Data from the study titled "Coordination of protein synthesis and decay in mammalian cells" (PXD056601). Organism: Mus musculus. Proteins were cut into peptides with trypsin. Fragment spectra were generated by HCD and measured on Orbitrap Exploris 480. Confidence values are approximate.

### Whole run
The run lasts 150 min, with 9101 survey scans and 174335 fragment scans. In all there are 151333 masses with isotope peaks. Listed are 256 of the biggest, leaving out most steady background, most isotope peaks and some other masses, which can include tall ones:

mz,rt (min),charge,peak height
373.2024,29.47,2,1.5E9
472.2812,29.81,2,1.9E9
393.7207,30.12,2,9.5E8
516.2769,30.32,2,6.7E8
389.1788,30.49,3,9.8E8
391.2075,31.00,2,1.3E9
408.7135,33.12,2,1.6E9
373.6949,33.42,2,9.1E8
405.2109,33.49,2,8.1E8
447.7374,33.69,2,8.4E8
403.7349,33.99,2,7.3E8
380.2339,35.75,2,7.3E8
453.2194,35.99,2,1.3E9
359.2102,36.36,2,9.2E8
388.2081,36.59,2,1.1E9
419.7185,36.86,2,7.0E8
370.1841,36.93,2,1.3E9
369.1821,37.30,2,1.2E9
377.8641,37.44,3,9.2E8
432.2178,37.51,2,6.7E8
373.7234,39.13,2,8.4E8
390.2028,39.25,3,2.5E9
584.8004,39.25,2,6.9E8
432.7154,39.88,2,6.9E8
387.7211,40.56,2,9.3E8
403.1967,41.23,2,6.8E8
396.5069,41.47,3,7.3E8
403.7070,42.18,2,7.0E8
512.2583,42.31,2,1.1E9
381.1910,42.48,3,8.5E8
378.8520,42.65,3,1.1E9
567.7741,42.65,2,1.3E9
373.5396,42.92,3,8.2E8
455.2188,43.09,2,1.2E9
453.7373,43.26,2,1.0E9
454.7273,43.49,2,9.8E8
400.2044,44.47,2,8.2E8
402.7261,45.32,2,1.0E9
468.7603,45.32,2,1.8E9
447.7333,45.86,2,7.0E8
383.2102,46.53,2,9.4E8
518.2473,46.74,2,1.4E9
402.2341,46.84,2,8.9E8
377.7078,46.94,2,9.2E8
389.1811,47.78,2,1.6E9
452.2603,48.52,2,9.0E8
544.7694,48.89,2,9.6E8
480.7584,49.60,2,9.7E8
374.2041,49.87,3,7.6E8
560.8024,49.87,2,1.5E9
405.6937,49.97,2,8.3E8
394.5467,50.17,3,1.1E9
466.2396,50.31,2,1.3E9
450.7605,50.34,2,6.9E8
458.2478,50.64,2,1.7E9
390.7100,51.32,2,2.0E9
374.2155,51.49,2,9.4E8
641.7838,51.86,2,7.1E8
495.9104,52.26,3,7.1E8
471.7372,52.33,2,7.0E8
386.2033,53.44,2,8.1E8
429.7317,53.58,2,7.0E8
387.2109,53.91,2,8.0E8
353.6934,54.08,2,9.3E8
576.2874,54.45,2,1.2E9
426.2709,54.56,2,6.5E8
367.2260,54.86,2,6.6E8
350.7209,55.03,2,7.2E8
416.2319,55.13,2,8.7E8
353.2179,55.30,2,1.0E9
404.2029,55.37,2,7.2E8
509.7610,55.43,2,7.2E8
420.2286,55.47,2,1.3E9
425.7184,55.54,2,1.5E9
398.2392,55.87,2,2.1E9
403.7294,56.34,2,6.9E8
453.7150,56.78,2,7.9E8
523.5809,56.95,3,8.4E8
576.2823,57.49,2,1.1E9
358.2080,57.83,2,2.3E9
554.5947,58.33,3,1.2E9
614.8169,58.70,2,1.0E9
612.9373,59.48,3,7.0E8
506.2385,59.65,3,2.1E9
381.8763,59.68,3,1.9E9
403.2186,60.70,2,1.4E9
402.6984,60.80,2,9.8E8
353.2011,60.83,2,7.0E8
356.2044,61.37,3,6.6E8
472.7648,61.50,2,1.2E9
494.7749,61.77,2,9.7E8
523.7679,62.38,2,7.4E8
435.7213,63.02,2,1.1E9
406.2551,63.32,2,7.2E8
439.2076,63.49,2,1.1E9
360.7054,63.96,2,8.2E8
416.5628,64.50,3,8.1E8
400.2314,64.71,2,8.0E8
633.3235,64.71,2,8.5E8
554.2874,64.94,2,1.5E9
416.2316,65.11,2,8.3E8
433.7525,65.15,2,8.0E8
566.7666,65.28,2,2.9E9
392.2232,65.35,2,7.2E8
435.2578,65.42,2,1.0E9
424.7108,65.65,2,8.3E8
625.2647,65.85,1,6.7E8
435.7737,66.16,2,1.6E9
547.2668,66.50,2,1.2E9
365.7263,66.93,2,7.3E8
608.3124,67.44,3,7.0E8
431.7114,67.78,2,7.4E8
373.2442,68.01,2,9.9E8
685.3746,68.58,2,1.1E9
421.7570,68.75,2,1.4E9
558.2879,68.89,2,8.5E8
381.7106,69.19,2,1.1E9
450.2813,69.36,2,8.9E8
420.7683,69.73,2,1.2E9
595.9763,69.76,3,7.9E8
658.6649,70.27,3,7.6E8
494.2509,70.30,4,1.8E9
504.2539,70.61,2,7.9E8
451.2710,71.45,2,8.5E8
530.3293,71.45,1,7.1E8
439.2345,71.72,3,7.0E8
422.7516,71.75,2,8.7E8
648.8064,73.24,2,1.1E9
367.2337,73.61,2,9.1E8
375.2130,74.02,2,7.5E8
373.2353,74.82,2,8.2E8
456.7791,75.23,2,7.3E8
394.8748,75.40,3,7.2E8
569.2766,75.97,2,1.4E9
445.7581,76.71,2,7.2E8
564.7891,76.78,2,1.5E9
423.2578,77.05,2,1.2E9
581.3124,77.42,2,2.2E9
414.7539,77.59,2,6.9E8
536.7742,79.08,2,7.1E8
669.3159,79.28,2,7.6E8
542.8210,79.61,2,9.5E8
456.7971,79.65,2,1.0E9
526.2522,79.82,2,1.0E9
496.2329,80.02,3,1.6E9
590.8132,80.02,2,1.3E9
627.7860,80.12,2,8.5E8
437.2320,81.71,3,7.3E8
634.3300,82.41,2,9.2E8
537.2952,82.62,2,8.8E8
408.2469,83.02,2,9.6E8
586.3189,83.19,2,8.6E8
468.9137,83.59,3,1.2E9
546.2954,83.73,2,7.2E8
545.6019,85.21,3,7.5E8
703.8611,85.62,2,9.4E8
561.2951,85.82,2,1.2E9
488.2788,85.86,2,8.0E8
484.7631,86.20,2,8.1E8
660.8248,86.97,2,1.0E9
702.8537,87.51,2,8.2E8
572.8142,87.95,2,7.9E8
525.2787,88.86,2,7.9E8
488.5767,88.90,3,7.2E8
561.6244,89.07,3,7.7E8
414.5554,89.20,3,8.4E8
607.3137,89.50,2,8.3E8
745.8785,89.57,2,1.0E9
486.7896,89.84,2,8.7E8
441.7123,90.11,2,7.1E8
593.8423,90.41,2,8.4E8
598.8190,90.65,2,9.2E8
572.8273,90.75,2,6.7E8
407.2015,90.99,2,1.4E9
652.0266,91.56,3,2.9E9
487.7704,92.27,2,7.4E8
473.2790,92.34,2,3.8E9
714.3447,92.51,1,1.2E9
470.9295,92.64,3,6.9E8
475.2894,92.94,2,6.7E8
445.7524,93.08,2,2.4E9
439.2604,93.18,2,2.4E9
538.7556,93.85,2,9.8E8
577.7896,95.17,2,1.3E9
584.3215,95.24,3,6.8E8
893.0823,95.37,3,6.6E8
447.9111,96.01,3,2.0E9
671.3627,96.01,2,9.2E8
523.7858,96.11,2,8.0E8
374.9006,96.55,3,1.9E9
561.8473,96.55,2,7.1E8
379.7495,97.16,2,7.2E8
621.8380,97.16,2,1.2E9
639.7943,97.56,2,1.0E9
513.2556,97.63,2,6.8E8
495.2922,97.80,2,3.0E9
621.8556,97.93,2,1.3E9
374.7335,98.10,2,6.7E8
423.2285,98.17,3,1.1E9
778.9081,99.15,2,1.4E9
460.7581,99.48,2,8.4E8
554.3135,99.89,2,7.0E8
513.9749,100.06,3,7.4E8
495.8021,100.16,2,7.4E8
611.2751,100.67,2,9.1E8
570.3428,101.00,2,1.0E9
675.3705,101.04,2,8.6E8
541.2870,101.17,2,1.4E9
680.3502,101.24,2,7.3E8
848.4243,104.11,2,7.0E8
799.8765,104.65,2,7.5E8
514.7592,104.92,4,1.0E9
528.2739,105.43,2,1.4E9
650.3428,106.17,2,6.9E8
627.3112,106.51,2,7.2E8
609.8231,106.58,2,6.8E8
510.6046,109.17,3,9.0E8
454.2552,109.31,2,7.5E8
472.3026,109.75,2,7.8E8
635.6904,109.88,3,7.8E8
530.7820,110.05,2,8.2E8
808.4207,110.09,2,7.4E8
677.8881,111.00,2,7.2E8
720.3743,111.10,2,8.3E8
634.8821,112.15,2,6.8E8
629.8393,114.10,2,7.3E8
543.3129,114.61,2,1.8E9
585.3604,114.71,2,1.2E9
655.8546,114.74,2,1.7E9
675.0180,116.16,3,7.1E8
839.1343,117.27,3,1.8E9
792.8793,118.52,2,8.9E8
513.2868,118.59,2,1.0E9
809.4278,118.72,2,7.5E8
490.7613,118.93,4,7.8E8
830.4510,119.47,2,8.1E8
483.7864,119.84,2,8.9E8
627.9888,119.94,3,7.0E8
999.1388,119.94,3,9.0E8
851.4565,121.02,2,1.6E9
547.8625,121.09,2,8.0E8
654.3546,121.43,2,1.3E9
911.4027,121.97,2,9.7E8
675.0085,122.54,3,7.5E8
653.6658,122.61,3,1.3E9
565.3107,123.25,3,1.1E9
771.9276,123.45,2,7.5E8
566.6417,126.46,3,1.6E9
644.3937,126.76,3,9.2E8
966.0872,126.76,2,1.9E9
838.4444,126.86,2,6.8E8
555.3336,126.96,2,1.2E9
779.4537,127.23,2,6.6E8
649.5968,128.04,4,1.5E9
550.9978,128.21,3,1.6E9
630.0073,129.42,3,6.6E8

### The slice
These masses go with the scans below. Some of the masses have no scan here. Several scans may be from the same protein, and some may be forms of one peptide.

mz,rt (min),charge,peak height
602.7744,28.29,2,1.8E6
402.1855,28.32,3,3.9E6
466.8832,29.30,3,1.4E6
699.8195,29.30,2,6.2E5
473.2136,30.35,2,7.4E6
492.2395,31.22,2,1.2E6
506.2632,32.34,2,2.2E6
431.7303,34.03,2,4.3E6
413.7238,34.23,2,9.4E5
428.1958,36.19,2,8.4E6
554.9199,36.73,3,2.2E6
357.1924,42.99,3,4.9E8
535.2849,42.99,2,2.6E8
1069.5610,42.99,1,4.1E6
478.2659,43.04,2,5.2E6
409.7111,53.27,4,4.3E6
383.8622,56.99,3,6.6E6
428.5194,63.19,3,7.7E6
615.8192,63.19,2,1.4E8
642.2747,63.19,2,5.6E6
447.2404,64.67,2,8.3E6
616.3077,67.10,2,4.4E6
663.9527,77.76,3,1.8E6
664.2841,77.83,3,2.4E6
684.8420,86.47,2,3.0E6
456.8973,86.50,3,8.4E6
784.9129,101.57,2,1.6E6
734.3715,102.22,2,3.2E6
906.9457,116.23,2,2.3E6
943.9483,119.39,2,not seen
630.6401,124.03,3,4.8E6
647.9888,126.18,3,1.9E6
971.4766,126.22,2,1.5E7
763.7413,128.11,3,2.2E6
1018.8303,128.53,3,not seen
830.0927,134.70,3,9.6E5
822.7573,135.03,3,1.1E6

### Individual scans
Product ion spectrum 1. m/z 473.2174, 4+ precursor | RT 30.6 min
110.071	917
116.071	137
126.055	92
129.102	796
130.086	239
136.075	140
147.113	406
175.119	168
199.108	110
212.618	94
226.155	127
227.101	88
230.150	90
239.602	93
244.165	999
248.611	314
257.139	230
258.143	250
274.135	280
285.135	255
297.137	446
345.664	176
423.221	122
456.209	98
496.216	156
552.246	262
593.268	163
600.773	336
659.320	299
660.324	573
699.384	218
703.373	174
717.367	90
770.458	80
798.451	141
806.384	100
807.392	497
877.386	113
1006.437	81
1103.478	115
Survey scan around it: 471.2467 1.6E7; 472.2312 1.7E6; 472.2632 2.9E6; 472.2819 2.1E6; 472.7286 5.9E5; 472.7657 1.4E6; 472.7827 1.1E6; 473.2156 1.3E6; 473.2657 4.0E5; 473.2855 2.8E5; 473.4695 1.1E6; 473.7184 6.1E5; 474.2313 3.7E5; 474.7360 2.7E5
Ranking:
* AINNYNPKDFDWNLK + a calcium ion in place of two protons (+37.947 Da) (site open): toss-up
Protein: YTH domain-containing family protein 3 (Ythdf3, Q8BYK6), if the peptide is right
Peak annotations:
- y_1-H2O, 129.102
- y_1-NH3, 130.086
- imm. Y, 136.075
- y_1, 147.113
- y_8 2+, 552.246
- y_9 2+, 600.773
- y_8, 1103.478

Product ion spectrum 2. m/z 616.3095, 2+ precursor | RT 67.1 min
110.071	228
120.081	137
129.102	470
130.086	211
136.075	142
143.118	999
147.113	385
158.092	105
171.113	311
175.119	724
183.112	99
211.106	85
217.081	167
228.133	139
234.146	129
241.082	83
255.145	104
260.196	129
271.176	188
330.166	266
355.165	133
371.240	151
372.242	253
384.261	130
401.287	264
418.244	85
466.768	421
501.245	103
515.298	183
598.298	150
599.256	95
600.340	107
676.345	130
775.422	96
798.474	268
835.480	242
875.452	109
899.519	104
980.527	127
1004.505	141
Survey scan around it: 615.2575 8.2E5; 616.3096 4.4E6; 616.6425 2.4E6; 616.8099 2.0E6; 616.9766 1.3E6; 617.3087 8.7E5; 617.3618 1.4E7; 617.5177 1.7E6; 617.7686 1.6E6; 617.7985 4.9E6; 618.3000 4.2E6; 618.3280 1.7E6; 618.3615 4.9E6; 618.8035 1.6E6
Ranking:
* LNQ[Deamidated]DQLDAVSK: likely
Protein: Caprin-1 (Caprin1, Q60865), if the peptide is right
Peak annotations:
- y_1-H2O, 129.102
- y_1-NH3, 130.086
- y_1, 147.113
- b_2-NH3, 211.106
- b_2, 228.133
- y_2, 234.146
- y_8, 875.452
- y_9, 1004.505

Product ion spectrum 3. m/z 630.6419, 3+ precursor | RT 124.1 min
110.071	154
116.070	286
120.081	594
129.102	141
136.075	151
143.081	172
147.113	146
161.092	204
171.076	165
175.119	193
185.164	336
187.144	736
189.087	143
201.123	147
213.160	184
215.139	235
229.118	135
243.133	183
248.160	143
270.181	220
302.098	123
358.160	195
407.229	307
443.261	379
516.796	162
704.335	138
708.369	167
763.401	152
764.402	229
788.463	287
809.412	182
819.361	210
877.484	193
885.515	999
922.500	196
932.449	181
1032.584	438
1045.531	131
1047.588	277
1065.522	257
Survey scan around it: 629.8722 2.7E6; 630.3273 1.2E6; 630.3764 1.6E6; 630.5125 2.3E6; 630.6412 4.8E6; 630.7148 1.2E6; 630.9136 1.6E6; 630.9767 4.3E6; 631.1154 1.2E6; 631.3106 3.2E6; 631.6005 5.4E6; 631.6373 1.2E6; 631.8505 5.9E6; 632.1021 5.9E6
Ranking:
* STEGDILELIDGHFDTK: very likely
Protein: Enolase-phosphatase E1 (Enoph1, Q8BGB7)
Peak annotations:
- imm. H, 110.071
- y_2-NH3 2+, 116.070
- imm. F, 120.081
- y_1-H2O, 129.102
- y_1, 147.113
- a_2, 161.092
- b_2-H2O, 171.076
- b_2, 189.087
- y_2, 248.160
- int(EGD), 302.098
- y_6, 704.335
- y_7, 819.361
- y_8, 932.449
- y_9, 1045.531

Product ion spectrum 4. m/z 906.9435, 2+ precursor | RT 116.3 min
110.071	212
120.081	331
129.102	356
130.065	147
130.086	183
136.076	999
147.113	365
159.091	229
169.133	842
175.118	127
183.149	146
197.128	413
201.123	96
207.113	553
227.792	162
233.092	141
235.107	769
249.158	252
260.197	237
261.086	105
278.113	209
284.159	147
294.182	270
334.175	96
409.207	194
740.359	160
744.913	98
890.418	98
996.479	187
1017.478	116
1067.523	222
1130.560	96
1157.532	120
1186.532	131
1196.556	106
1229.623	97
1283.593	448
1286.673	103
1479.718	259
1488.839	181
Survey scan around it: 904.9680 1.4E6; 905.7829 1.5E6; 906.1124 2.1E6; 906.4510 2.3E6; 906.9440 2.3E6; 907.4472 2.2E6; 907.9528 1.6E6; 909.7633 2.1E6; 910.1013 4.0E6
Ranking:
* SFVPVSEATNC[Carbamidomethyl]LVDFK: near certain
Protein: BRCA1-A complex subunit RAP80 (Uimc1, Q5U5Q9)
Peak annotations:
- imm. F, 120.081
- y_1-H2O, 129.102
- y_1-NH3, 130.086
- y_1, 147.113
- int(VP-CO), 169.133
- int(VP), 197.128
- a_2, 207.113
- b_2, 235.107
- int(PVS), 284.159
- y_2, 294.182
- b_3, 334.175
- y_3, 409.207
- y_13 2+, 740.359
- y_8, 996.479
- y_9, 1067.523
- y_10, 1196.556
- y_11, 1283.593
- y_13, 1479.718

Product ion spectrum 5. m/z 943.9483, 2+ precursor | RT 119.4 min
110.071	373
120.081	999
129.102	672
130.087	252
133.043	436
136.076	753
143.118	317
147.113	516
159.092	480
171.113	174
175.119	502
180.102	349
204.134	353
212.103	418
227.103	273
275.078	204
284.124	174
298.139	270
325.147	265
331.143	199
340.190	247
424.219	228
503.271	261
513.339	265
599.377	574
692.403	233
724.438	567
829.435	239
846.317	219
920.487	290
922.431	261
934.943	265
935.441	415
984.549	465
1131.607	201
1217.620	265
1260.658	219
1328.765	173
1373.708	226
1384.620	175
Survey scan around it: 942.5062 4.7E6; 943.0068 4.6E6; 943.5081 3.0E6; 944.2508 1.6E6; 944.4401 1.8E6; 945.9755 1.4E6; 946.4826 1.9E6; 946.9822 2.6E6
Ranking:
* DDPEGLEFPWGPKPFR: very likely
Protein: Nucleoredoxin (Nxn, P97346)
Peak annotations:
- imm. F, 120.081
- imm. W, 159.092
- y_1, 175.119
- int(PEG), 284.124
- p-H2O 2+, 934.943
- p-NH3 2+, 935.441
- y_8, 984.549
- y_9, 1131.607
- y_10, 1260.658

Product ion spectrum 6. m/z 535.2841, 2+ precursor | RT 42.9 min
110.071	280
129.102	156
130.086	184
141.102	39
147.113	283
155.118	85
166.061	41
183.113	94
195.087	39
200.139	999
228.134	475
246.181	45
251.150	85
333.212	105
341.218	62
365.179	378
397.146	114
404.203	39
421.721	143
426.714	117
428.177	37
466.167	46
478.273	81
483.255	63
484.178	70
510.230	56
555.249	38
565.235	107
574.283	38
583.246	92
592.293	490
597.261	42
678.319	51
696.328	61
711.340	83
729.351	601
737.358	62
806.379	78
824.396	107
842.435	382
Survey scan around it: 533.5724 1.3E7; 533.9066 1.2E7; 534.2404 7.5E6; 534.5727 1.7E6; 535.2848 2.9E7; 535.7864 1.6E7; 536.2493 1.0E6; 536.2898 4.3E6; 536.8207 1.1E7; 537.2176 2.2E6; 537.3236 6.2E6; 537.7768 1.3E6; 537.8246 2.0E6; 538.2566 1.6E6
Ranking:
* NIIHGSDSVK: near certain
Protein: Nucleoside diphosphate kinase A (Nme1, P15532)
Peak annotations:
- imm. H, 110.071
- y_1-H2O, 129.102
- y_1-NH3, 130.086
- y_1, 147.113
- int(HG), 195.087
- a_2, 200.139
- b_2, 228.134
- y_2, 246.181
- int(IH), 251.150
- y_3, 333.212
- b_3, 341.218
- y_7 2+, 365.179
- int(HGSD), 397.146
- y_8 2+, 421.721
- b_4, 478.273
- y_6-H2O, 574.283
- y_6, 592.293
- y_7-H2O, 711.340
- y_7, 729.351
- b_7, 737.358
- b_8-H2O, 806.379
- b_8, 824.396
- y_8, 842.435

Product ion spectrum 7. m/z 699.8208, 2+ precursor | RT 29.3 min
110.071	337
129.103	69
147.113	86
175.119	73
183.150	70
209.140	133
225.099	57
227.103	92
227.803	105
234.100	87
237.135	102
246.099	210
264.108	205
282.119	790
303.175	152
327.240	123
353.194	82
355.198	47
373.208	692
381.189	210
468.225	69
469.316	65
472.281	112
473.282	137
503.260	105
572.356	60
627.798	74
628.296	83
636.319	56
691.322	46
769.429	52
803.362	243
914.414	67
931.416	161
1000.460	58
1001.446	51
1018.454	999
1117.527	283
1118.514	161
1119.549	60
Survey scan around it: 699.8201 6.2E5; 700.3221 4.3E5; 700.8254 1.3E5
Ranking:
* GSHVSQGNEAEQR: near certain
Protein: BRCA1-A complex subunit RAP80 (Uimc1, Q5U5Q9)
Peak annotations:
- imm. H, 110.071
- y_1, 175.119
- int(HV-CO), 209.140
- int(SH), 225.099
- int(HV), 237.135
- b_3-H2O, 264.108
- b_3, 282.119
- y_2, 303.175
- a_4, 353.194
- b_4, 381.189
- b_5, 468.225
- y_4, 503.260
- y_11 2+, 627.798
- y_11 2+ 13C, 628.296
- p-NH3 2+, 691.322
- y_7, 803.362
- y_8-NH3, 914.414
- y_8, 931.416
- y_9-H2O, 1000.460
- y_9-NH3, 1001.446
- y_9, 1018.454
- y_10, 1117.527

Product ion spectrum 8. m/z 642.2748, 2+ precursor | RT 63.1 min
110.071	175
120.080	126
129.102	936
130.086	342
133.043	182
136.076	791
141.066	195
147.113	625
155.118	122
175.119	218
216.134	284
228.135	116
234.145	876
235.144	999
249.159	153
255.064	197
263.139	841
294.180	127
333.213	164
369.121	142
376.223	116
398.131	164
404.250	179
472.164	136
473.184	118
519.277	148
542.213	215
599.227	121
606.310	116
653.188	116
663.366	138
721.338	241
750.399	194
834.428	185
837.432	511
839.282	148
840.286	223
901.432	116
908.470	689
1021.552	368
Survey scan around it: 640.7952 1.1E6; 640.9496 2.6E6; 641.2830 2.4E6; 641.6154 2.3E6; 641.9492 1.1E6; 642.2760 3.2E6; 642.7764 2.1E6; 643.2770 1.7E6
Ranking:
* LNQDQLDAVSK with an iron(III) ion in place of three protons (+52.911 Da); the site is not settled: very likely
Protein: Caprin-1 (Caprin1, Q60865)
Peak annotations:
- y_1-H2O, 129.102
- y_1-NH3, 130.086
- y_1, 147.113
- y_2-H2O, 216.134
- b_2, 228.135
- y_2, 234.145
- y_3, 333.213
- y_4, 404.250
- y_5, 519.277

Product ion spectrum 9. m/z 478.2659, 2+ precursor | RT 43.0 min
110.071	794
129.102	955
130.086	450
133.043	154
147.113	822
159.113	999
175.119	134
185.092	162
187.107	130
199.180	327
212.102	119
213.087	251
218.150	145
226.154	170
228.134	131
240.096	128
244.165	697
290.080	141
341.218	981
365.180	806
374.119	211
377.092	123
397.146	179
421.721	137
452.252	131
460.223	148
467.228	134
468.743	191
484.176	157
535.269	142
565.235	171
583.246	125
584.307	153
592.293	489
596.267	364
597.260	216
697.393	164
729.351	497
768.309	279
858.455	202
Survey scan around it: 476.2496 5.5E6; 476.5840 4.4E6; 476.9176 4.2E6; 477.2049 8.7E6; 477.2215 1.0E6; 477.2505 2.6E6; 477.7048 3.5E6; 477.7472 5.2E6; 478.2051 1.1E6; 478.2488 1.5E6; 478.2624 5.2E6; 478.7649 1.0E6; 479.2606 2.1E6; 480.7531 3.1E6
Relative to scan 6, this peptide measures about 114.04 Da lighter. The peaks in common include that scan's y_1, y_6, y_7, y_7 2+ and y_8 2+.
Ranking:
* IIHGSDSVK: near certain
Protein: Nucleoside diphosphate kinase A (Nme1, P15532)
Peak annotations:
- imm. H, 110.071
- y_1-H2O, 129.102
- y_1-NH3, 130.086
- y_1, 147.113
- a_2, 199.180
- y_7 2+, 365.180
- int(HGSD), 397.146
- y_8 2+, 421.721
- y_5, 535.269
- y_6, 592.293
- y_7, 729.351

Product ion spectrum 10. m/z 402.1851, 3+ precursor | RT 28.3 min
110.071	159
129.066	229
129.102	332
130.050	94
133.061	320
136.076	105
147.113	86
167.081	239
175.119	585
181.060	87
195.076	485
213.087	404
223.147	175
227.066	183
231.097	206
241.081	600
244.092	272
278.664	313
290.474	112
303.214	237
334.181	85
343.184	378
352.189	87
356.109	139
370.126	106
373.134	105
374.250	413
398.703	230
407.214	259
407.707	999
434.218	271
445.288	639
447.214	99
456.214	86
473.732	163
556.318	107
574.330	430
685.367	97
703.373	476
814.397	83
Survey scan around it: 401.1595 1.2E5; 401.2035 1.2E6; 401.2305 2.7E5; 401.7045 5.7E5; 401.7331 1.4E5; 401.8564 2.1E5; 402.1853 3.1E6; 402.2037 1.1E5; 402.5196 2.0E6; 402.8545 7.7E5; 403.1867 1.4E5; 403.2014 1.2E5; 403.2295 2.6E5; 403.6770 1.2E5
Ranking:
* EEDQEEAAKR: near certain
Protein: Ribosome biogenesis regulatory protein homolog (Rrs1, Q9CYH6)
Peak annotations:
- y_1, 175.119
- y_4 2+, 223.147
- a_2, 231.097
- b_2-H2O, 241.081
- int(DQ), 244.092
- y_5-H2O 2+, 278.664
- y_2, 303.214
- y_6-H2O 2+, 343.184
- y_6 2+, 352.189
- b_3-H2O, 356.109
- int(EDQ), 373.134
- y_3, 374.250
- y_7-H2O 2+, 407.214
- y_7-NH3 2+, 407.707
- y_4, 445.288
- y_8 2+, 473.732
- y_5-H2O, 556.318
- y_5, 574.330
- y_6-H2O, 685.367
- y_6, 703.373
- y_7-NH3, 814.397

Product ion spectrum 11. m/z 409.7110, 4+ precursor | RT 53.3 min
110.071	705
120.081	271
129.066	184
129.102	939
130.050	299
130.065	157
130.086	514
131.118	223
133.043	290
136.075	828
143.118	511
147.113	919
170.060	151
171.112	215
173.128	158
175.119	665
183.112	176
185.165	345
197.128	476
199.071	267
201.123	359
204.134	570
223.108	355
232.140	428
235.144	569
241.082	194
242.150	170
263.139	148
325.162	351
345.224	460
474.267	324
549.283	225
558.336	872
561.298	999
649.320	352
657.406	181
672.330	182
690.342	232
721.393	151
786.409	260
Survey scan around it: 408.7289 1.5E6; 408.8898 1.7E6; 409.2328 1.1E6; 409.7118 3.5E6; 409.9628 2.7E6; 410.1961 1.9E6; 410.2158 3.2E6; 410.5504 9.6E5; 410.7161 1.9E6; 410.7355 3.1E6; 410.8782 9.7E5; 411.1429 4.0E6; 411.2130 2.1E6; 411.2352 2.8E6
Ranking:
* LQIC[Carbamidomethyl]TQHHTEAIGK: very likely
Protein: Oxysterol-binding protein-related protein 11 (Osbpl11, Q8CI95)
Peak annotations:
- imm. H, 110.071
- y_1-H2O, 129.102
- y_1-NH3, 130.086
- imm. C(cam), 133.043
- y_1, 147.113
- y_2, 204.134
- b_2, 242.150
- y_10 2+, 561.298

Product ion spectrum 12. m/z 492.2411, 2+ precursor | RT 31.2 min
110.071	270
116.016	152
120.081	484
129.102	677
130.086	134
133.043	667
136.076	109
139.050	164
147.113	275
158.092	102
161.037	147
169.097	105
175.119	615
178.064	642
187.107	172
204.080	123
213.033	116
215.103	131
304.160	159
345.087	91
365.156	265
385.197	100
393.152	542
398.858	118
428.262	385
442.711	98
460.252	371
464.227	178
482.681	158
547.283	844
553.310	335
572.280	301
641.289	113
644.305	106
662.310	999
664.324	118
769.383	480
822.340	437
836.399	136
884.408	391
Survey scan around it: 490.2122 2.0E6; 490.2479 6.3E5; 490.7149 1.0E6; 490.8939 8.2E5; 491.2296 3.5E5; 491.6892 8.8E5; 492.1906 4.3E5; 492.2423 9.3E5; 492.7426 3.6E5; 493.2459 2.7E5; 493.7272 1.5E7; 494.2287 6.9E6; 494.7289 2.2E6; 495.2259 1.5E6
Ranking:
* VDSESYRK: near certain
Protein: Enolase-phosphatase E1 (Enoph1, Q8BGB7)
Peak annotations:
- y_1-H2O, 129.102
- y_1-NH3, 130.086
- imm. Y, 136.076
- y_1, 147.113
- a_2, 187.107
- b_2, 215.103
- y_6 2+, 385.197
- y_7 2+, 442.711
- y_4, 553.310
- y_6, 769.383
- y_7, 884.408
Probable second peptide in the scan: C[Carbamidomethyl]C[Carbamidomethyl]DSGVER, charge 2, m/z 491.69; its peaks: y_1 175.119, y_2 304.160, y_4 460.252, y_5 547.283, y_6 662.310, y_7 822.340

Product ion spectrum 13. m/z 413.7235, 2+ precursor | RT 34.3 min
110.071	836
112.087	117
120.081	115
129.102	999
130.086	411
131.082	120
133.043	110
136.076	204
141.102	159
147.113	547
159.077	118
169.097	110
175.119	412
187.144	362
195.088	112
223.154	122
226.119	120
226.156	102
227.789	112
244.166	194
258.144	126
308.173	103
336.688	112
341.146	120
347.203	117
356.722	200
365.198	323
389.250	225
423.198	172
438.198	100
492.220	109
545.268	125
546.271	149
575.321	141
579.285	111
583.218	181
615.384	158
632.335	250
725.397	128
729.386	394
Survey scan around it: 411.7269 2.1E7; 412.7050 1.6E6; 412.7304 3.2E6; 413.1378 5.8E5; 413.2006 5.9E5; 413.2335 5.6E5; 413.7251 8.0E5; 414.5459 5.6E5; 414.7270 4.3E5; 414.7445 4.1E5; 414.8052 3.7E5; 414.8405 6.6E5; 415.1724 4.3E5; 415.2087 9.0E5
Ranking:
* TGDLGHVK: very likely
Protein: Trafficking protein particle complex subunit 9 (Trappc9, Q3U0M1)
Peak annotations:
- imm. H, 110.071
- y_1-H2O, 129.102
- y_1-NH3, 130.086
- a_2, 131.082
- y_1, 147.113
- b_2, 159.077
- int(LGH), 308.173
- int(DLGH), 423.198
- y_7, 725.397

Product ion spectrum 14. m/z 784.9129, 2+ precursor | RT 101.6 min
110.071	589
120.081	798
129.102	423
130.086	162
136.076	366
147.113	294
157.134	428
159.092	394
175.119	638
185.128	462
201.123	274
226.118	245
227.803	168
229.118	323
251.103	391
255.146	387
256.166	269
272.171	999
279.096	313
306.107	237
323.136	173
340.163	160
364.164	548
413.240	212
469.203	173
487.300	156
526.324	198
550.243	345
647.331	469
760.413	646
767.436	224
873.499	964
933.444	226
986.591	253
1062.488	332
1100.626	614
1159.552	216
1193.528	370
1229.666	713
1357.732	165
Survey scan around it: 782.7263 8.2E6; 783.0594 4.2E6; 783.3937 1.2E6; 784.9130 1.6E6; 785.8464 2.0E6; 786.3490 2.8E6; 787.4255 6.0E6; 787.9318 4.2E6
Ranking:
* NPQENILLC[Carbamidomethyl]QALR: near certain
Protein: BRCA1-A complex subunit Abraxas 1 (Abraxas1, Q8BPZ8)
Peak annotations:
- y_1, 175.119
- b_3-NH3, 323.136
- b_3, 340.163
- b_4, 469.203
- y_4, 487.300
- y_5, 647.331
- y_6, 760.413
- y_7, 873.499
- y_8, 986.591
- y_9, 1100.626
- y_10, 1229.666
- y_11, 1357.732

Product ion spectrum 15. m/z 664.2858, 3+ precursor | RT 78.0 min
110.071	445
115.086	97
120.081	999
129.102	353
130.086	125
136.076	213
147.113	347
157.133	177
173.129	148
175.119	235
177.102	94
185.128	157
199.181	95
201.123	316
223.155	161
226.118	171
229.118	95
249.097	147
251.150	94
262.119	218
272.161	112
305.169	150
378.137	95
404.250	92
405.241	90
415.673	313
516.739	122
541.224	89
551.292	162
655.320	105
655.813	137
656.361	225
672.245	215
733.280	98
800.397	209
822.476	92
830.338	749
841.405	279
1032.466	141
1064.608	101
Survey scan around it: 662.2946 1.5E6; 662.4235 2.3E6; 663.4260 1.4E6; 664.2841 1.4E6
Ranking:
* VEPQSEDDLFPC[Carbamidomethyl]TC[Carbamidomethyl]HR with an M+1 precursor: likely
Protein: Protein O-glucosyltransferase 2 (Poglut2, Q9JHP7), if the peptide is right
Peak annotations:
- imm. H, 110.071
- imm. F, 120.081
- y_1, 175.119
- a_2, 201.123
- b_2, 229.118
- y_6 2+, 415.673
- int(PQSEDD), 672.245
- y_5, 733.280
- y_6, 830.338

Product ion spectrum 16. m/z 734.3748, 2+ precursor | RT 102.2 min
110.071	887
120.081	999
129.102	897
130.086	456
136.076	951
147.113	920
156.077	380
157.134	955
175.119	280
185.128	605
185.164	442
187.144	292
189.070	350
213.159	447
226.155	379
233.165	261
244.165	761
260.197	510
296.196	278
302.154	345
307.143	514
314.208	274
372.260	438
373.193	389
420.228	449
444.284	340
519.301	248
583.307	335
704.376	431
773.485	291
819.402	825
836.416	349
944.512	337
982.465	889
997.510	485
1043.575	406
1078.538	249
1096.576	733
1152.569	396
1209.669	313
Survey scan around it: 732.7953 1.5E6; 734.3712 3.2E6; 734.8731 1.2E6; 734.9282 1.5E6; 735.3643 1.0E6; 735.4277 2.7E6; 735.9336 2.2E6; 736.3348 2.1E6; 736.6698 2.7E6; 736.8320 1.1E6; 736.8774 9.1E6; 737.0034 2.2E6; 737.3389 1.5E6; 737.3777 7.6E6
Ranking:
* ALMGLYN[Deamidated]GQVLC[Carbamidomethyl]K: near certain
Protein: Trifunctional enzyme subunit alpha, mitochondrial (Hadha, Q8BMS1)
Peak annotations:
- y_1-H2O, 129.102
- y_1-NH3, 130.086
- imm. Y, 136.076
- y_1, 147.113
- a_2, 157.134
- b_2, 185.128
- int(VL-CO), 185.164
- int(MG), 189.070
- int(VL), 213.159
- int(LMG), 302.154
- y_2, 307.143
- b_4, 373.193
- y_3, 420.228
- y_4, 519.301
- y_6, 704.376
- y_7, 819.402
- y_8, 982.465
- y_10, 1152.569

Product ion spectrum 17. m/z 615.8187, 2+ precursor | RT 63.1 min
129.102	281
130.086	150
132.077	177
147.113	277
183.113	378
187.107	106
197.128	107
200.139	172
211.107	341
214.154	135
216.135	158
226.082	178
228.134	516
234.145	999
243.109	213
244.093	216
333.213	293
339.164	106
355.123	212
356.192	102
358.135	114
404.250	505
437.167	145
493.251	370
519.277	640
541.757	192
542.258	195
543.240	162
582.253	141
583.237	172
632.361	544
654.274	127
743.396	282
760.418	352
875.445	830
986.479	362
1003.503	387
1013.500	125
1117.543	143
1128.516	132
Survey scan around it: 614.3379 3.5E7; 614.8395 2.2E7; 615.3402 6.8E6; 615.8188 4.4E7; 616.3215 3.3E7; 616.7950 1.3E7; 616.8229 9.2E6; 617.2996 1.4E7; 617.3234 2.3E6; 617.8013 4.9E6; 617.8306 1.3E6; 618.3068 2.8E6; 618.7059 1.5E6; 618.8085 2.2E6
Relative to scan 8, this peptide measures about 52.91 Da lighter. Recurring here: that scan's b_2, y_1, y_2, y_3, y_4 and y_5.
Ranking:
* LNQDQLDAVSK: near certain
Protein: Caprin-1 (Caprin1, Q60865)
Peak annotations:
- y_1-H2O, 129.102
- y_1-NH3, 130.086
- y_1, 147.113
- int(VS), 187.107
- a_2, 200.139
- b_2-NH3, 211.107
- y_2-H2O, 216.135
- b_2, 228.134
- y_2, 234.145
- int(NQ), 243.109
- int(QD), 244.093
- y_3, 333.213
- b_3-NH3, 339.164
- b_3, 356.192
- int(NQD), 358.135
- y_4, 404.250
- y_9-H2O 2+, 493.251
- y_5, 519.277
- b_5-NH3, 582.253
- y_6, 632.361
- y_7-NH3, 743.396
- y_7, 760.418
- y_8, 875.445
- y_9-NH3, 986.479
- y_9, 1003.503
- y_10, 1117.543

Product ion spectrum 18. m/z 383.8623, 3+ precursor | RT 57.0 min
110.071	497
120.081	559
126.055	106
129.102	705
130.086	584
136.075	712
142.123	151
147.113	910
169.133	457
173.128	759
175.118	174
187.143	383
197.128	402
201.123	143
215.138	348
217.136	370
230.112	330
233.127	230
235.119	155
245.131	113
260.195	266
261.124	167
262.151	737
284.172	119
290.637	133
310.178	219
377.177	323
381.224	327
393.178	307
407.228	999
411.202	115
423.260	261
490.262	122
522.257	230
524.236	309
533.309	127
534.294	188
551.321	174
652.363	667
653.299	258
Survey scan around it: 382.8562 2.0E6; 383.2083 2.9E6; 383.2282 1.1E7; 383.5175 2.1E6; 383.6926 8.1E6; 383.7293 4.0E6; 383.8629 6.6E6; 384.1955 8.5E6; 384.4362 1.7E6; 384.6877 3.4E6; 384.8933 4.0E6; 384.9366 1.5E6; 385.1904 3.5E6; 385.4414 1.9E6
Ranking:
* QSLC[Carbamidomethyl]HYTLK: very likely
Protein: Protein O-glucosyltransferase 2 (Poglut2, Q9JHP7)
Peak annotations:
- imm. H, 110.071
- y_1-H2O, 129.102
- y_1-NH3, 130.086
- imm. Y, 136.075
- y_1, 147.113
- y_2, 260.195
- y_6 2+, 411.202

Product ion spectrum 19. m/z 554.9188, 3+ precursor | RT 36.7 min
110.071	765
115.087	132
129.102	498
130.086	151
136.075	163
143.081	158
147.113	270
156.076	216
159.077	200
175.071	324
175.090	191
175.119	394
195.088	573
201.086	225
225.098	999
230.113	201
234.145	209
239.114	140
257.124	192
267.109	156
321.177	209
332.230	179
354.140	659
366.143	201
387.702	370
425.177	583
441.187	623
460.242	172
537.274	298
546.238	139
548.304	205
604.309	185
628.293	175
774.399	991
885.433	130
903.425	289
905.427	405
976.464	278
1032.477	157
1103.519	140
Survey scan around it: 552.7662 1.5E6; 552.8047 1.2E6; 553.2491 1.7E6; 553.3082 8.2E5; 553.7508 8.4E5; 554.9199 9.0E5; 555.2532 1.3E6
Ranking:
* DSQSAAAEEPETDGKK: very likely
Protein: Protein PRRC2A (Prrc2a, Q7TSC1)
Peak annotations:
- y_1-H2O, 129.102
- y_1-NH3, 130.086
- y_1, 147.113
- a_2, 175.071
- int(SAA), 230.113
- y_3, 332.230
- y_7 2+, 387.702
- y_5, 548.304
- int(PETDGK), 628.293
- y_7, 774.399
- y_8-H2O, 885.433
- y_9, 1032.477
- y_10, 1103.519

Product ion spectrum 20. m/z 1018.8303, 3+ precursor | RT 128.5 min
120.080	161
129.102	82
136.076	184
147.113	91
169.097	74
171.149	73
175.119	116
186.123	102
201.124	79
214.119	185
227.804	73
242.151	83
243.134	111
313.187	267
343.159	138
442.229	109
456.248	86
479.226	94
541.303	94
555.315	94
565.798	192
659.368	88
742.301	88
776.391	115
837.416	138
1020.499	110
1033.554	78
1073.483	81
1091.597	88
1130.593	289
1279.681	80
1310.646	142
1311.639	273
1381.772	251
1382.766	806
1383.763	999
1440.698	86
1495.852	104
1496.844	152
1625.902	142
Ranking:
* LFAPAQSQDDPYLSIYDPPVPDFTVMK: toss-up
Protein: Mannose-6-phosphate isomerase (Mpi, Q924M7), if the peptide is right
Peak annotations:
- imm. F, 120.080
- y_1-H2O, 129.102
- imm. Y, 136.076
- y_1, 147.113
- y_10 2+, 565.798
- y_7, 837.416
- b_10, 1073.483
- y_10, 1130.593

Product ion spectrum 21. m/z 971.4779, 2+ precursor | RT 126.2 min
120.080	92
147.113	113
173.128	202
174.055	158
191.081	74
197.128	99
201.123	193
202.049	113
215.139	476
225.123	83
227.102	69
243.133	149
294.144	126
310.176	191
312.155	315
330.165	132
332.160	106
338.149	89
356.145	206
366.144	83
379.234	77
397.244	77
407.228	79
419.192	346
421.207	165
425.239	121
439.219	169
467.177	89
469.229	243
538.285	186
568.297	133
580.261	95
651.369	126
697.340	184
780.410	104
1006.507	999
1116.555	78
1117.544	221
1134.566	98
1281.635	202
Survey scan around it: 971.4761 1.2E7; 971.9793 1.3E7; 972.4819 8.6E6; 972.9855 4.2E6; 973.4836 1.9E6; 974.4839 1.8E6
Ranking:
* EISLW[Dioxidation]FQPEELVEYK: very likely
Protein: Nucleoside diphosphate kinase A (Nme1, P15532)
Peak annotations:
- imm. F, 120.080
- y_1, 147.113
- int(IS-CO), 173.128
- int(IS), 201.123
- a_2, 215.139
- b_2-H2O, 225.123
- int(PE), 227.102
- b_2, 243.133
- y_2, 310.176
- b_3-H2O, 312.155
- b_3, 330.165
- int(LW[Dioxidation]), 332.160
- int(W[Dioxidation]F-CO), 338.149
- int(PEE), 356.145
- int(W[Dioxidation]F), 366.144
- int(SLW[Dioxidation]), 419.192
- y_3-H2O, 421.207
- b_4-H2O, 425.239
- y_3, 439.219
- int(PEEL), 469.229
- y_4, 538.285
- int(PEELV), 568.297
- y_5, 651.369
- int(PEELVE), 697.340
- y_6, 780.410
- y_8, 1006.507
- y_9-H2O, 1116.555
- y_9-NH3, 1117.544
- y_9, 1134.566
- y_10, 1281.635

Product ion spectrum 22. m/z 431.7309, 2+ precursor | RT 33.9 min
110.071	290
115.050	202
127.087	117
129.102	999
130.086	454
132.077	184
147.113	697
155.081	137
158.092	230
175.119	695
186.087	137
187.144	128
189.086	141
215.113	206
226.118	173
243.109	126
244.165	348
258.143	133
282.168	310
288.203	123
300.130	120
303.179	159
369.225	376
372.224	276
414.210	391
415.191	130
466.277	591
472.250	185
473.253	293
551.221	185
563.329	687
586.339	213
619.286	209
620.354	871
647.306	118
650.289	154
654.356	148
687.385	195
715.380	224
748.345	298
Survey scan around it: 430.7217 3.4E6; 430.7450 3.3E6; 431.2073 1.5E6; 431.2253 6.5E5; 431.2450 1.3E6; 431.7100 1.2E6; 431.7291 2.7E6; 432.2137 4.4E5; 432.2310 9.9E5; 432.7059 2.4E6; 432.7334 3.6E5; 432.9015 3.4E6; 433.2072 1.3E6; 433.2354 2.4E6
Ranking:
* GGQGPPPPR: near certain
Protein: Protein PRRC2A (Prrc2a, Q7TSC1)
Peak annotations:
- b_2, 115.050
- y_1-NH3, 158.092
- y_1, 175.119
- a_3, 215.113
- b_3, 243.109
- y_5 2+, 282.168
- b_4, 300.130
- y_3, 369.225
- y_4, 466.277
- y_5, 563.329
- y_6, 620.354

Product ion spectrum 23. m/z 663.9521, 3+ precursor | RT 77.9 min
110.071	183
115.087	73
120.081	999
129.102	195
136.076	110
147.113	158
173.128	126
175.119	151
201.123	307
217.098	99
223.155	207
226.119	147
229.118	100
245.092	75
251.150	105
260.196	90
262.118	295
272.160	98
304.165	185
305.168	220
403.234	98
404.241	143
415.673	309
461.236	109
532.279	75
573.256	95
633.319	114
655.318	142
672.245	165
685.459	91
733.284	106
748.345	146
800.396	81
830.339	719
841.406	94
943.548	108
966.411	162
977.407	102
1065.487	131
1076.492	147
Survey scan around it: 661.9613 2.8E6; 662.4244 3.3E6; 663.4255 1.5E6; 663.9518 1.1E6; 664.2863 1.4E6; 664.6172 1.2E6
Ranking:
* VEPQSEDDLFPC[Carbamidomethyl]TC[Carbamidomethyl]HR: very likely
Protein: Protein O-glucosyltransferase 2 (Poglut2, Q9JHP7)
Peak annotations:
- imm. H, 110.071
- imm. F, 120.081
- y_1, 175.119
- a_2, 201.123
- int(PQ), 226.119
- b_2, 229.118
- y_6 2+, 415.673
- y_4, 573.256
- int(PQSEDD), 672.245
- y_5, 733.284
- y_6, 830.339
- y_7, 977.407

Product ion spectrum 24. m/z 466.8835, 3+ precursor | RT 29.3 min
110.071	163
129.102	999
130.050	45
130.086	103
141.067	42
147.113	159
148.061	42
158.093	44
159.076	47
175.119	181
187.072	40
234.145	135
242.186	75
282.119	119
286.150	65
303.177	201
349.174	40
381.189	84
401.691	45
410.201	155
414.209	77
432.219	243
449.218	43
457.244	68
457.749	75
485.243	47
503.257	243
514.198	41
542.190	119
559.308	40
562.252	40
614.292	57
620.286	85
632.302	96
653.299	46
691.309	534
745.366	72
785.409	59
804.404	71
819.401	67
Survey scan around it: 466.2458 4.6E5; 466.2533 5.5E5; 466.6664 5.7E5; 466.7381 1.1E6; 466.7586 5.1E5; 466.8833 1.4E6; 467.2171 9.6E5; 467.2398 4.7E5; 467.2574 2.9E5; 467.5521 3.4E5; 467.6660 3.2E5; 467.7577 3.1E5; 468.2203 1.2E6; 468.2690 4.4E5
The same neutral mass as scan 7, at another charge and at about the same time. Recurring here: scan 7's b_3, b_4, y_1, y_2 and y_4.
Ranking:
* GSHVSQGNEAEQR: near certain
Protein: BRCA1-A complex subunit RAP80 (Uimc1, Q5U5Q9)
Peak annotations:
- imm. H, 110.071
- y_1-NH3, 158.093
- y_1, 175.119
- b_3, 282.119
- y_2-NH3, 286.150
- y_2, 303.177
- b_4, 381.189
- y_3-H2O, 414.209
- y_3, 432.219
- y_4-H2O, 485.243
- y_4, 503.257
- y_5-H2O, 614.292
- y_5, 632.302
- b_7, 653.299

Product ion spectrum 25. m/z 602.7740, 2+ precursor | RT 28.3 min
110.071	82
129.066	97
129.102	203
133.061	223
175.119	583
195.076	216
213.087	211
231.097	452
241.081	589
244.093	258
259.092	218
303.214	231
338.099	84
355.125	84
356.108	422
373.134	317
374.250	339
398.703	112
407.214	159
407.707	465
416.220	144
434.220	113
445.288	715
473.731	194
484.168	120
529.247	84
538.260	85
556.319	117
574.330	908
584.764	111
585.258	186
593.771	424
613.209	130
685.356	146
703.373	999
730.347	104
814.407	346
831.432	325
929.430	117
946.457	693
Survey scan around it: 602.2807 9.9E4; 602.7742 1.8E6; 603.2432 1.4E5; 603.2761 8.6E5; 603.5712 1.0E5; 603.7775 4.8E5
Same neutral mass as scan 10, at another charge and at about the same time. The peaks in common include scan 10's y_1, y_2, y_3, y_4, y_5, y_6 and y_8 2+.
Ranking:
* EEDQEEAAKR: near certain
Protein: Ribosome biogenesis regulatory protein homolog (Rrs1, Q9CYH6)
Peak annotations:
- y_1, 175.119
- a_2, 231.097
- b_2-H2O, 241.081
- int(DQ), 244.093
- b_2, 259.092
- y_2, 303.214
- int(EDQ-H2O), 355.125
- b_3-H2O, 356.108
- int(EDQ), 373.134
- y_3, 374.250
- y_7-H2O 2+, 407.214
- y_7-NH3 2+, 407.707
- y_7 2+, 416.220
- y_4, 445.288
- y_8 2+, 473.731
- b_4-H2O, 484.168
- y_9-H2O 2+, 529.247
- y_5-H2O, 556.319
- y_5, 574.330
- p-H2O 2+, 593.771
- b_5-H2O, 613.209
- y_6-H2O, 685.356
- y_6, 703.373
- y_7-NH3, 814.407
- y_7, 831.432
- y_8-NH3, 929.430
- y_8, 946.457

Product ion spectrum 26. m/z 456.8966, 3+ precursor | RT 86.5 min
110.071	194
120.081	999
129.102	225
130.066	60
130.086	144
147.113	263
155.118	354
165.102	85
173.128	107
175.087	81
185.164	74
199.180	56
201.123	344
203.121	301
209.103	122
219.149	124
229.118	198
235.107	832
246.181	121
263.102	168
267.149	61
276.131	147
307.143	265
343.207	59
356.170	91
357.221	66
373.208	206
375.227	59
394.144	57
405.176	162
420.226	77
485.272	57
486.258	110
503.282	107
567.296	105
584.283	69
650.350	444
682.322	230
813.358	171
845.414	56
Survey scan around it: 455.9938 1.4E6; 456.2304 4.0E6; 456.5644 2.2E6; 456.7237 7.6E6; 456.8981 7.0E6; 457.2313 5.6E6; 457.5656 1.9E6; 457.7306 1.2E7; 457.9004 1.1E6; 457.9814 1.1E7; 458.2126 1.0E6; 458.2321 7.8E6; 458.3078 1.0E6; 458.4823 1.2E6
Ranking:
* DLAHFPTVDPEK: very likely
Protein: Protein O-glucosyltransferase 2 (Poglut2, Q9JHP7)
Peak annotations:
- imm. H, 110.071
- imm. F, 120.081
- y_1-H2O, 129.102
- y_2-NH3 2+, 130.066
- y_1-NH3, 130.086
- y_1, 147.113
- a_2, 201.123
- b_2, 229.118
- int(AHF), 356.170
- y_3, 373.208
- b_5, 584.283
Probable second peptide in the scan: VMDFLC[Carbamidomethyl]K, charge 2, m/z 456.72; its peaks: y_2 307.143, y_3 420.226, y_4 567.296, y_5 682.322, y_6 813.358

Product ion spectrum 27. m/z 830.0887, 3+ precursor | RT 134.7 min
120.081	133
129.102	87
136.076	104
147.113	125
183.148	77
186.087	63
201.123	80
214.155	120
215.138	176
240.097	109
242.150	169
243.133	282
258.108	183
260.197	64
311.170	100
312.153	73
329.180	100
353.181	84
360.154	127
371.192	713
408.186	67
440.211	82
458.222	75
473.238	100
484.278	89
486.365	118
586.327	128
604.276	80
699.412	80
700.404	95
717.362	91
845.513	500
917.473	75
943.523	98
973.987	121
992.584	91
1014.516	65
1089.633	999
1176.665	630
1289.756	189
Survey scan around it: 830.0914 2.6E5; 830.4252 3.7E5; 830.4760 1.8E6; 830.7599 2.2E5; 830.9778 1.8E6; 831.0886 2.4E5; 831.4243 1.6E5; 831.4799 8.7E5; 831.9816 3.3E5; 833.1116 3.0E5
Ranking:
* QGLSGVPILSEEELSLLDEFYK with a sodium ion in place of a proton (+21.982 Da) (unlocalised): toss-up
Protein: Caprin-1 (Caprin1, Q60865), if the peptide is right
Peak annotations:
- imm. F, 120.081
- y_1-H2O, 129.102
- imm. Y, 136.076
- y_1, 147.113
- b_2, 186.087
- y_3-NH3, 440.211
- y_16 2+, 973.987
- y_8, 1014.516

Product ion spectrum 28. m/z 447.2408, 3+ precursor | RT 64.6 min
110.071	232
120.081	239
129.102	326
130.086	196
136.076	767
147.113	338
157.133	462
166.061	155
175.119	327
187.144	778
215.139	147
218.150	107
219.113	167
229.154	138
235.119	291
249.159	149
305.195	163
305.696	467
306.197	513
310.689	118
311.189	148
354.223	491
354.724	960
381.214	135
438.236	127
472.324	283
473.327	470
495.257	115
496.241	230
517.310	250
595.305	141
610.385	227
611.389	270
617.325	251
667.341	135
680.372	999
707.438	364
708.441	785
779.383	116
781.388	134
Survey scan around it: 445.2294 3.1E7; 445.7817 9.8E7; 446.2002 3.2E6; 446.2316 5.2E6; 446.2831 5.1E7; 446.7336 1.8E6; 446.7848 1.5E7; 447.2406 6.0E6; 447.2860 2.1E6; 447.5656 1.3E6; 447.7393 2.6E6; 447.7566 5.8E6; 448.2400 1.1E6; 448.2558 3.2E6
Ranking: no peptide assigned

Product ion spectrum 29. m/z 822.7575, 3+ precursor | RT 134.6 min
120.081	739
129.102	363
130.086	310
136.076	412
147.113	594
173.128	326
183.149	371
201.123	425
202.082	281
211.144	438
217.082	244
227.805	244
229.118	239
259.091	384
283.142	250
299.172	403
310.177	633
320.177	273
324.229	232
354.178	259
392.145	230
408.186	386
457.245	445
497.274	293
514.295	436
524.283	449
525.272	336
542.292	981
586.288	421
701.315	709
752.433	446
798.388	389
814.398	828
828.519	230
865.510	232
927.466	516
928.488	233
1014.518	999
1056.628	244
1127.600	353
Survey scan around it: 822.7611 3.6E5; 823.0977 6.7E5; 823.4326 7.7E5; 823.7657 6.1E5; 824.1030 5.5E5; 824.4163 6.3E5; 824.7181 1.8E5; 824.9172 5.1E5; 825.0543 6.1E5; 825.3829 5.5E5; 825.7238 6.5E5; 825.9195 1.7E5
Ranking:
* QGLSGVPILSEEELSLLDEFYK: near certain
Protein: Caprin-1 (Caprin1, Q60865)
Peak annotations:
- imm. F, 120.081
- y_1-H2O, 129.102
- y_1-NH3, 130.086
- imm. Y, 136.076
- y_1, 147.113
- int(LS-CO), 173.128
- int(PI-CO), 183.149
- int(LS), 201.123
- int(PI), 211.144
- int(SE), 217.082
- int(LD), 229.118
- int(EE), 259.091
- b_3, 299.172
- y_2, 310.177
- int(PIL), 324.229
- int(DEF), 392.145
- y_3, 457.245
- a_6, 514.295
- b_6-H2O, 524.283
- b_6-NH3, 525.272
- b_6, 542.292
- y_4, 586.288
- y_5, 701.315
- b_8, 752.433
- y_6, 814.398
- b_9, 865.510
- y_8, 1014.518
- y_9, 1127.600

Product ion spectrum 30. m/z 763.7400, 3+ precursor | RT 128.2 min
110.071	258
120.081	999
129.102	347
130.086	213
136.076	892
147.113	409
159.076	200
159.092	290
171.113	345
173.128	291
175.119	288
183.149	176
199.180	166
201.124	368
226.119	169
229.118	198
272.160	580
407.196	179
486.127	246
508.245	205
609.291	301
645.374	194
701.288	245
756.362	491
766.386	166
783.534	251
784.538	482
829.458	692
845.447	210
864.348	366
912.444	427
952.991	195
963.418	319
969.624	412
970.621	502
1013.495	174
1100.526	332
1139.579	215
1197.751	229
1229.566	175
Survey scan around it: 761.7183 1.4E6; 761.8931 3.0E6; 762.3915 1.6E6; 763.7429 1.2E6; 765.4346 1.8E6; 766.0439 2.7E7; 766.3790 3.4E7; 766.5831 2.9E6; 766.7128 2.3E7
Ranking:
* SALIPPLEETVFYPSPYPIR: very likely
Protein: Presenilin-associated rhomboid-like protein, mitochondrial (Parl, Q5XJY4)
Peak annotations:
- imm. F, 120.081
- imm. Y, 136.076
- b_2, 159.076
- y_1, 175.119
- b_3, 272.160
- y_5, 645.374
- y_7, 829.458
- y_16 2+, 952.991
- y_9, 1139.579
Probable second peptide in the scan: WGEAGAEYVVESTGVFTTMEK, charge 3, m/z 764.35; its peaks: y_1 147.113, y_3 407.196, y_4 508.245, y_5 609.291, b_7 701.288, y_6 756.362, b_8 864.348, y_8 912.444, b_9 963.418, y_9 1013.495, y_10 1100.526, y_11 1229.566

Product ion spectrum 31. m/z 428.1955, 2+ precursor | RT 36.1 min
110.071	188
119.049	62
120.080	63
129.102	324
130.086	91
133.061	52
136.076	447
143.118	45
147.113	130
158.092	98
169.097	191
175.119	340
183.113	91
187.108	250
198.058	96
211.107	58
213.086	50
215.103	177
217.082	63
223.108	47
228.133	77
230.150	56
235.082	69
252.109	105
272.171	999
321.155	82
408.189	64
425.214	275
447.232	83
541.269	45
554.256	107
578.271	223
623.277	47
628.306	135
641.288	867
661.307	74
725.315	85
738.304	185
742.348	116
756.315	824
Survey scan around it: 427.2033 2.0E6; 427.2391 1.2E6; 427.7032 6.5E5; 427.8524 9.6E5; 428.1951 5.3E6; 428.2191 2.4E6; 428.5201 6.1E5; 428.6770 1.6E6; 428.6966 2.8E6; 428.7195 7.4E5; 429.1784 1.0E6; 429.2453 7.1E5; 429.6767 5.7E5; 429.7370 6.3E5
Relative to scan 12, the neutral mass is about 128.09 Da lighter. The peaks in common include scan 12's b_2. Moved by the same mass: that scan's y_4 to 425.214 (y_3 here), y_6 to 641.288 (y_5 here), y_7 to 756.315 (y_6 here).
Ranking:
* VDSESYR: near certain
Protein: Enolase-phosphatase E1 (Enoph1, Q8BGB7)
Peak annotations:
- imm. Y, 136.076
- y_1-NH3, 158.092
- y_1, 175.119
- a_2, 187.108
- b_2, 215.103
- int(SE), 217.082
- y_2-NH3, 321.155
- y_3-NH3, 408.189
- y_3, 425.214
- y_4, 554.256
- y_5-H2O, 623.277
- y_5, 641.288
- y_6-H2O, 738.304
- y_6, 756.315

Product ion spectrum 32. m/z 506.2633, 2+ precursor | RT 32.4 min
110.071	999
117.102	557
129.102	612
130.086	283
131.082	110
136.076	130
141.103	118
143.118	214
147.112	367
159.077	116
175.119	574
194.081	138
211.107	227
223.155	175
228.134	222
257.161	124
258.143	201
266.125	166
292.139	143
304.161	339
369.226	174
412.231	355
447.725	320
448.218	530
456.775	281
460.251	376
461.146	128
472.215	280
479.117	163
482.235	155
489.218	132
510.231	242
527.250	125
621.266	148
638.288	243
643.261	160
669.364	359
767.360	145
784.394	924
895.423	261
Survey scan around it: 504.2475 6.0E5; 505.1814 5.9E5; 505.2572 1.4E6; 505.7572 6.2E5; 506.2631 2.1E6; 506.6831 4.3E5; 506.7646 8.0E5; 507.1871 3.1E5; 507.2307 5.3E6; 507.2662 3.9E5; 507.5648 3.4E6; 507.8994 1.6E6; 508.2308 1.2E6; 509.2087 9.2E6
Ranking:
* VQN[Deamidated]GSLHQK: toss-up
* VQN[Deamidated]GSIHQK: toss-up
Protein: YTH domain-containing family protein 3 (Ythdf3, Q8BYK6) (or a close relative)
Peak annotations (best match):
- imm. H, 110.071
- y_1-H2O, 129.102
- y_1-NH3, 130.086
- y_1, 147.112
- b_2-NH3, 211.107
- b_2, 228.134
- y_2-H2O, 257.161
- y_2-NH3, 258.143
- int(HQ), 266.125
- y_3, 412.231
- y_8-H2O 2+, 447.725
- y_8-NH3 2+, 448.218
- y_6, 669.364
- y_7-NH3, 767.360
- y_7, 784.394
- y_8-NH3, 895.423

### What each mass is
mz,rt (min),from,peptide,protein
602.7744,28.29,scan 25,EEDQEEAAKR,Rrs1
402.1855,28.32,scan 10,EEDQEEAAKR,Rrs1
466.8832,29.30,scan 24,GSHVSQGNEAEQR,Uimc1
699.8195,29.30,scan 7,GSHVSQGNEAEQR,Uimc1
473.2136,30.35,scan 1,AINNYNPKDFDWNLK with a calcium ion in place of two protons (+37.947 Da); the site is not settled (only a guess),"Ythdf3, if the peptide is right"
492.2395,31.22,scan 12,VDSESYRK,Enoph1
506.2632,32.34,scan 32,VQN[Deamidated]GSLHQK (I or L uncertain),Ythdf3 (or a close relative)
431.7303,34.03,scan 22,GGQGPPPPR,Prrc2a
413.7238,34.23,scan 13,TGDLGHVK,Trappc9
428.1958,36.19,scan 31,VDSESYR,Enoph1
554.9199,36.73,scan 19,DSQSAAAEEPETDGKK,Prrc2a
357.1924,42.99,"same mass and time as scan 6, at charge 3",NIIHGSDSVK,Nme1
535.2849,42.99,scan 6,NIIHGSDSVK,Nme1
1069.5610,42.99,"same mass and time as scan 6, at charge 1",NIIHGSDSVK,Nme1
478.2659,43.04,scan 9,IIHGSDSVK,Nme1
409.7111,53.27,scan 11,LQIC[Carbamidomethyl]TQHHTEAIGK,Osbpl11
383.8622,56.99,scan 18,QSLC[Carbamidomethyl]HYTLK,Poglut2
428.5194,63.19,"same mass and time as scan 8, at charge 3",LNQDQLDAVSK + an iron(III) ion in place of three protons (+52.911 Da) (site open),Caprin1
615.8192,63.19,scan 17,LNQDQLDAVSK,Caprin1
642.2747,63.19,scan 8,LNQDQLDAVSK with an iron(III) ion in place of three protons (+52.911 Da) (unlocalised),Caprin1
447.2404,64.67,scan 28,unknown,-
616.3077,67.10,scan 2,LNQ[Deamidated]DQLDAVSK (uncertain),"Caprin1, if the peptide is right"
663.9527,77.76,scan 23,VEPQSEDDLFPC[Carbamidomethyl]TC[Carbamidomethyl]HR,Poglut2
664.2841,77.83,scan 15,VEPQSEDDLFPC[Carbamidomethyl]TC[Carbamidomethyl]HR with an M+1 precursor (uncertain),"Poglut2, if the peptide is right"
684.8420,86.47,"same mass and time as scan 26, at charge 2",DLAHFPTVDPEK,Poglut2
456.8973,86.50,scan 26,DLAHFPTVDPEK,Poglut2
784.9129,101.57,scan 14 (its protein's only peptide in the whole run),NPQENILLC[Carbamidomethyl]QALR,Abraxas1 (rests on one peptide)
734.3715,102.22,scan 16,ALMGLYN[Deamidated]GQVLC[Carbamidomethyl]K,Hadha
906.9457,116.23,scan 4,SFVPVSEATNC[Carbamidomethyl]LVDFK,Uimc1
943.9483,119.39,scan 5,DDPEGLEFPWGPKPFR,Nxn
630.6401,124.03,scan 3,STEGDILELIDGHFDTK,Enoph1
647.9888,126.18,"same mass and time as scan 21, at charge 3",EISLW[Dioxidation]FQPEELVEYK,Nme1
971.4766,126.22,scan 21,EISLW[Dioxidation]FQPEELVEYK,Nme1
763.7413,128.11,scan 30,SALIPPLEETVFYPSPYPIR,Parl
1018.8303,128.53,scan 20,LFAPAQSQDDPYLSIYDPPVPDFTVMK (uncertain),"Mpi, if the peptide is right"
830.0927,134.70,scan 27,"QGLSGVPILSEEELSLLDEFYK plus a sodium ion in place of a proton (+21.982 Da), site not determined (only a guess)","Caprin1, if the peptide is right"
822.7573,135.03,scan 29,QGLSGVPILSEEELSLLDEFYK,Caprin1

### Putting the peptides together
- Scans 3, 12 and 31: 3 peptides of Enolase-phosphatase E1 (Enoph1, Q8BGB7). These scans cover residues 164-180 and 185-192 of its 257 residues.
- Scans 4, 7 and 24: 2 peptides of BRCA1-A complex subunit RAP80 (Uimc1, Q5U5Q9). These scans cover residues 167-179 and 693-708 of its 727 residues.
- Scans 6, 9 and 21: 3 peptides of Nucleoside diphosphate kinase A (Nme1, P15532). These scans cover residues 115-124 and 129-143 of its 152 residues.
- Scans 8, 17 and 29: 2 peptides of Caprin-1 (Caprin1, Q60865). These scans cover residues 86-96 and 168-189 of its 707 residues. Scans 2 and 27 may belong here too.
- Scans 18, 23 and 26: 3 peptides of Protein O-glucosyltransferase 2 (Poglut2, Q9JHP7). These scans cover residues 163-174, 187-195 and 480-495 of its 502 residues. Scan 15 may belong here too.
- Scans 19 and 22: 2 peptides of Protein PRRC2A (Prrc2a, Q7TSC1). These scans cover residues 360-375 and 908-916 of its 2158 residues.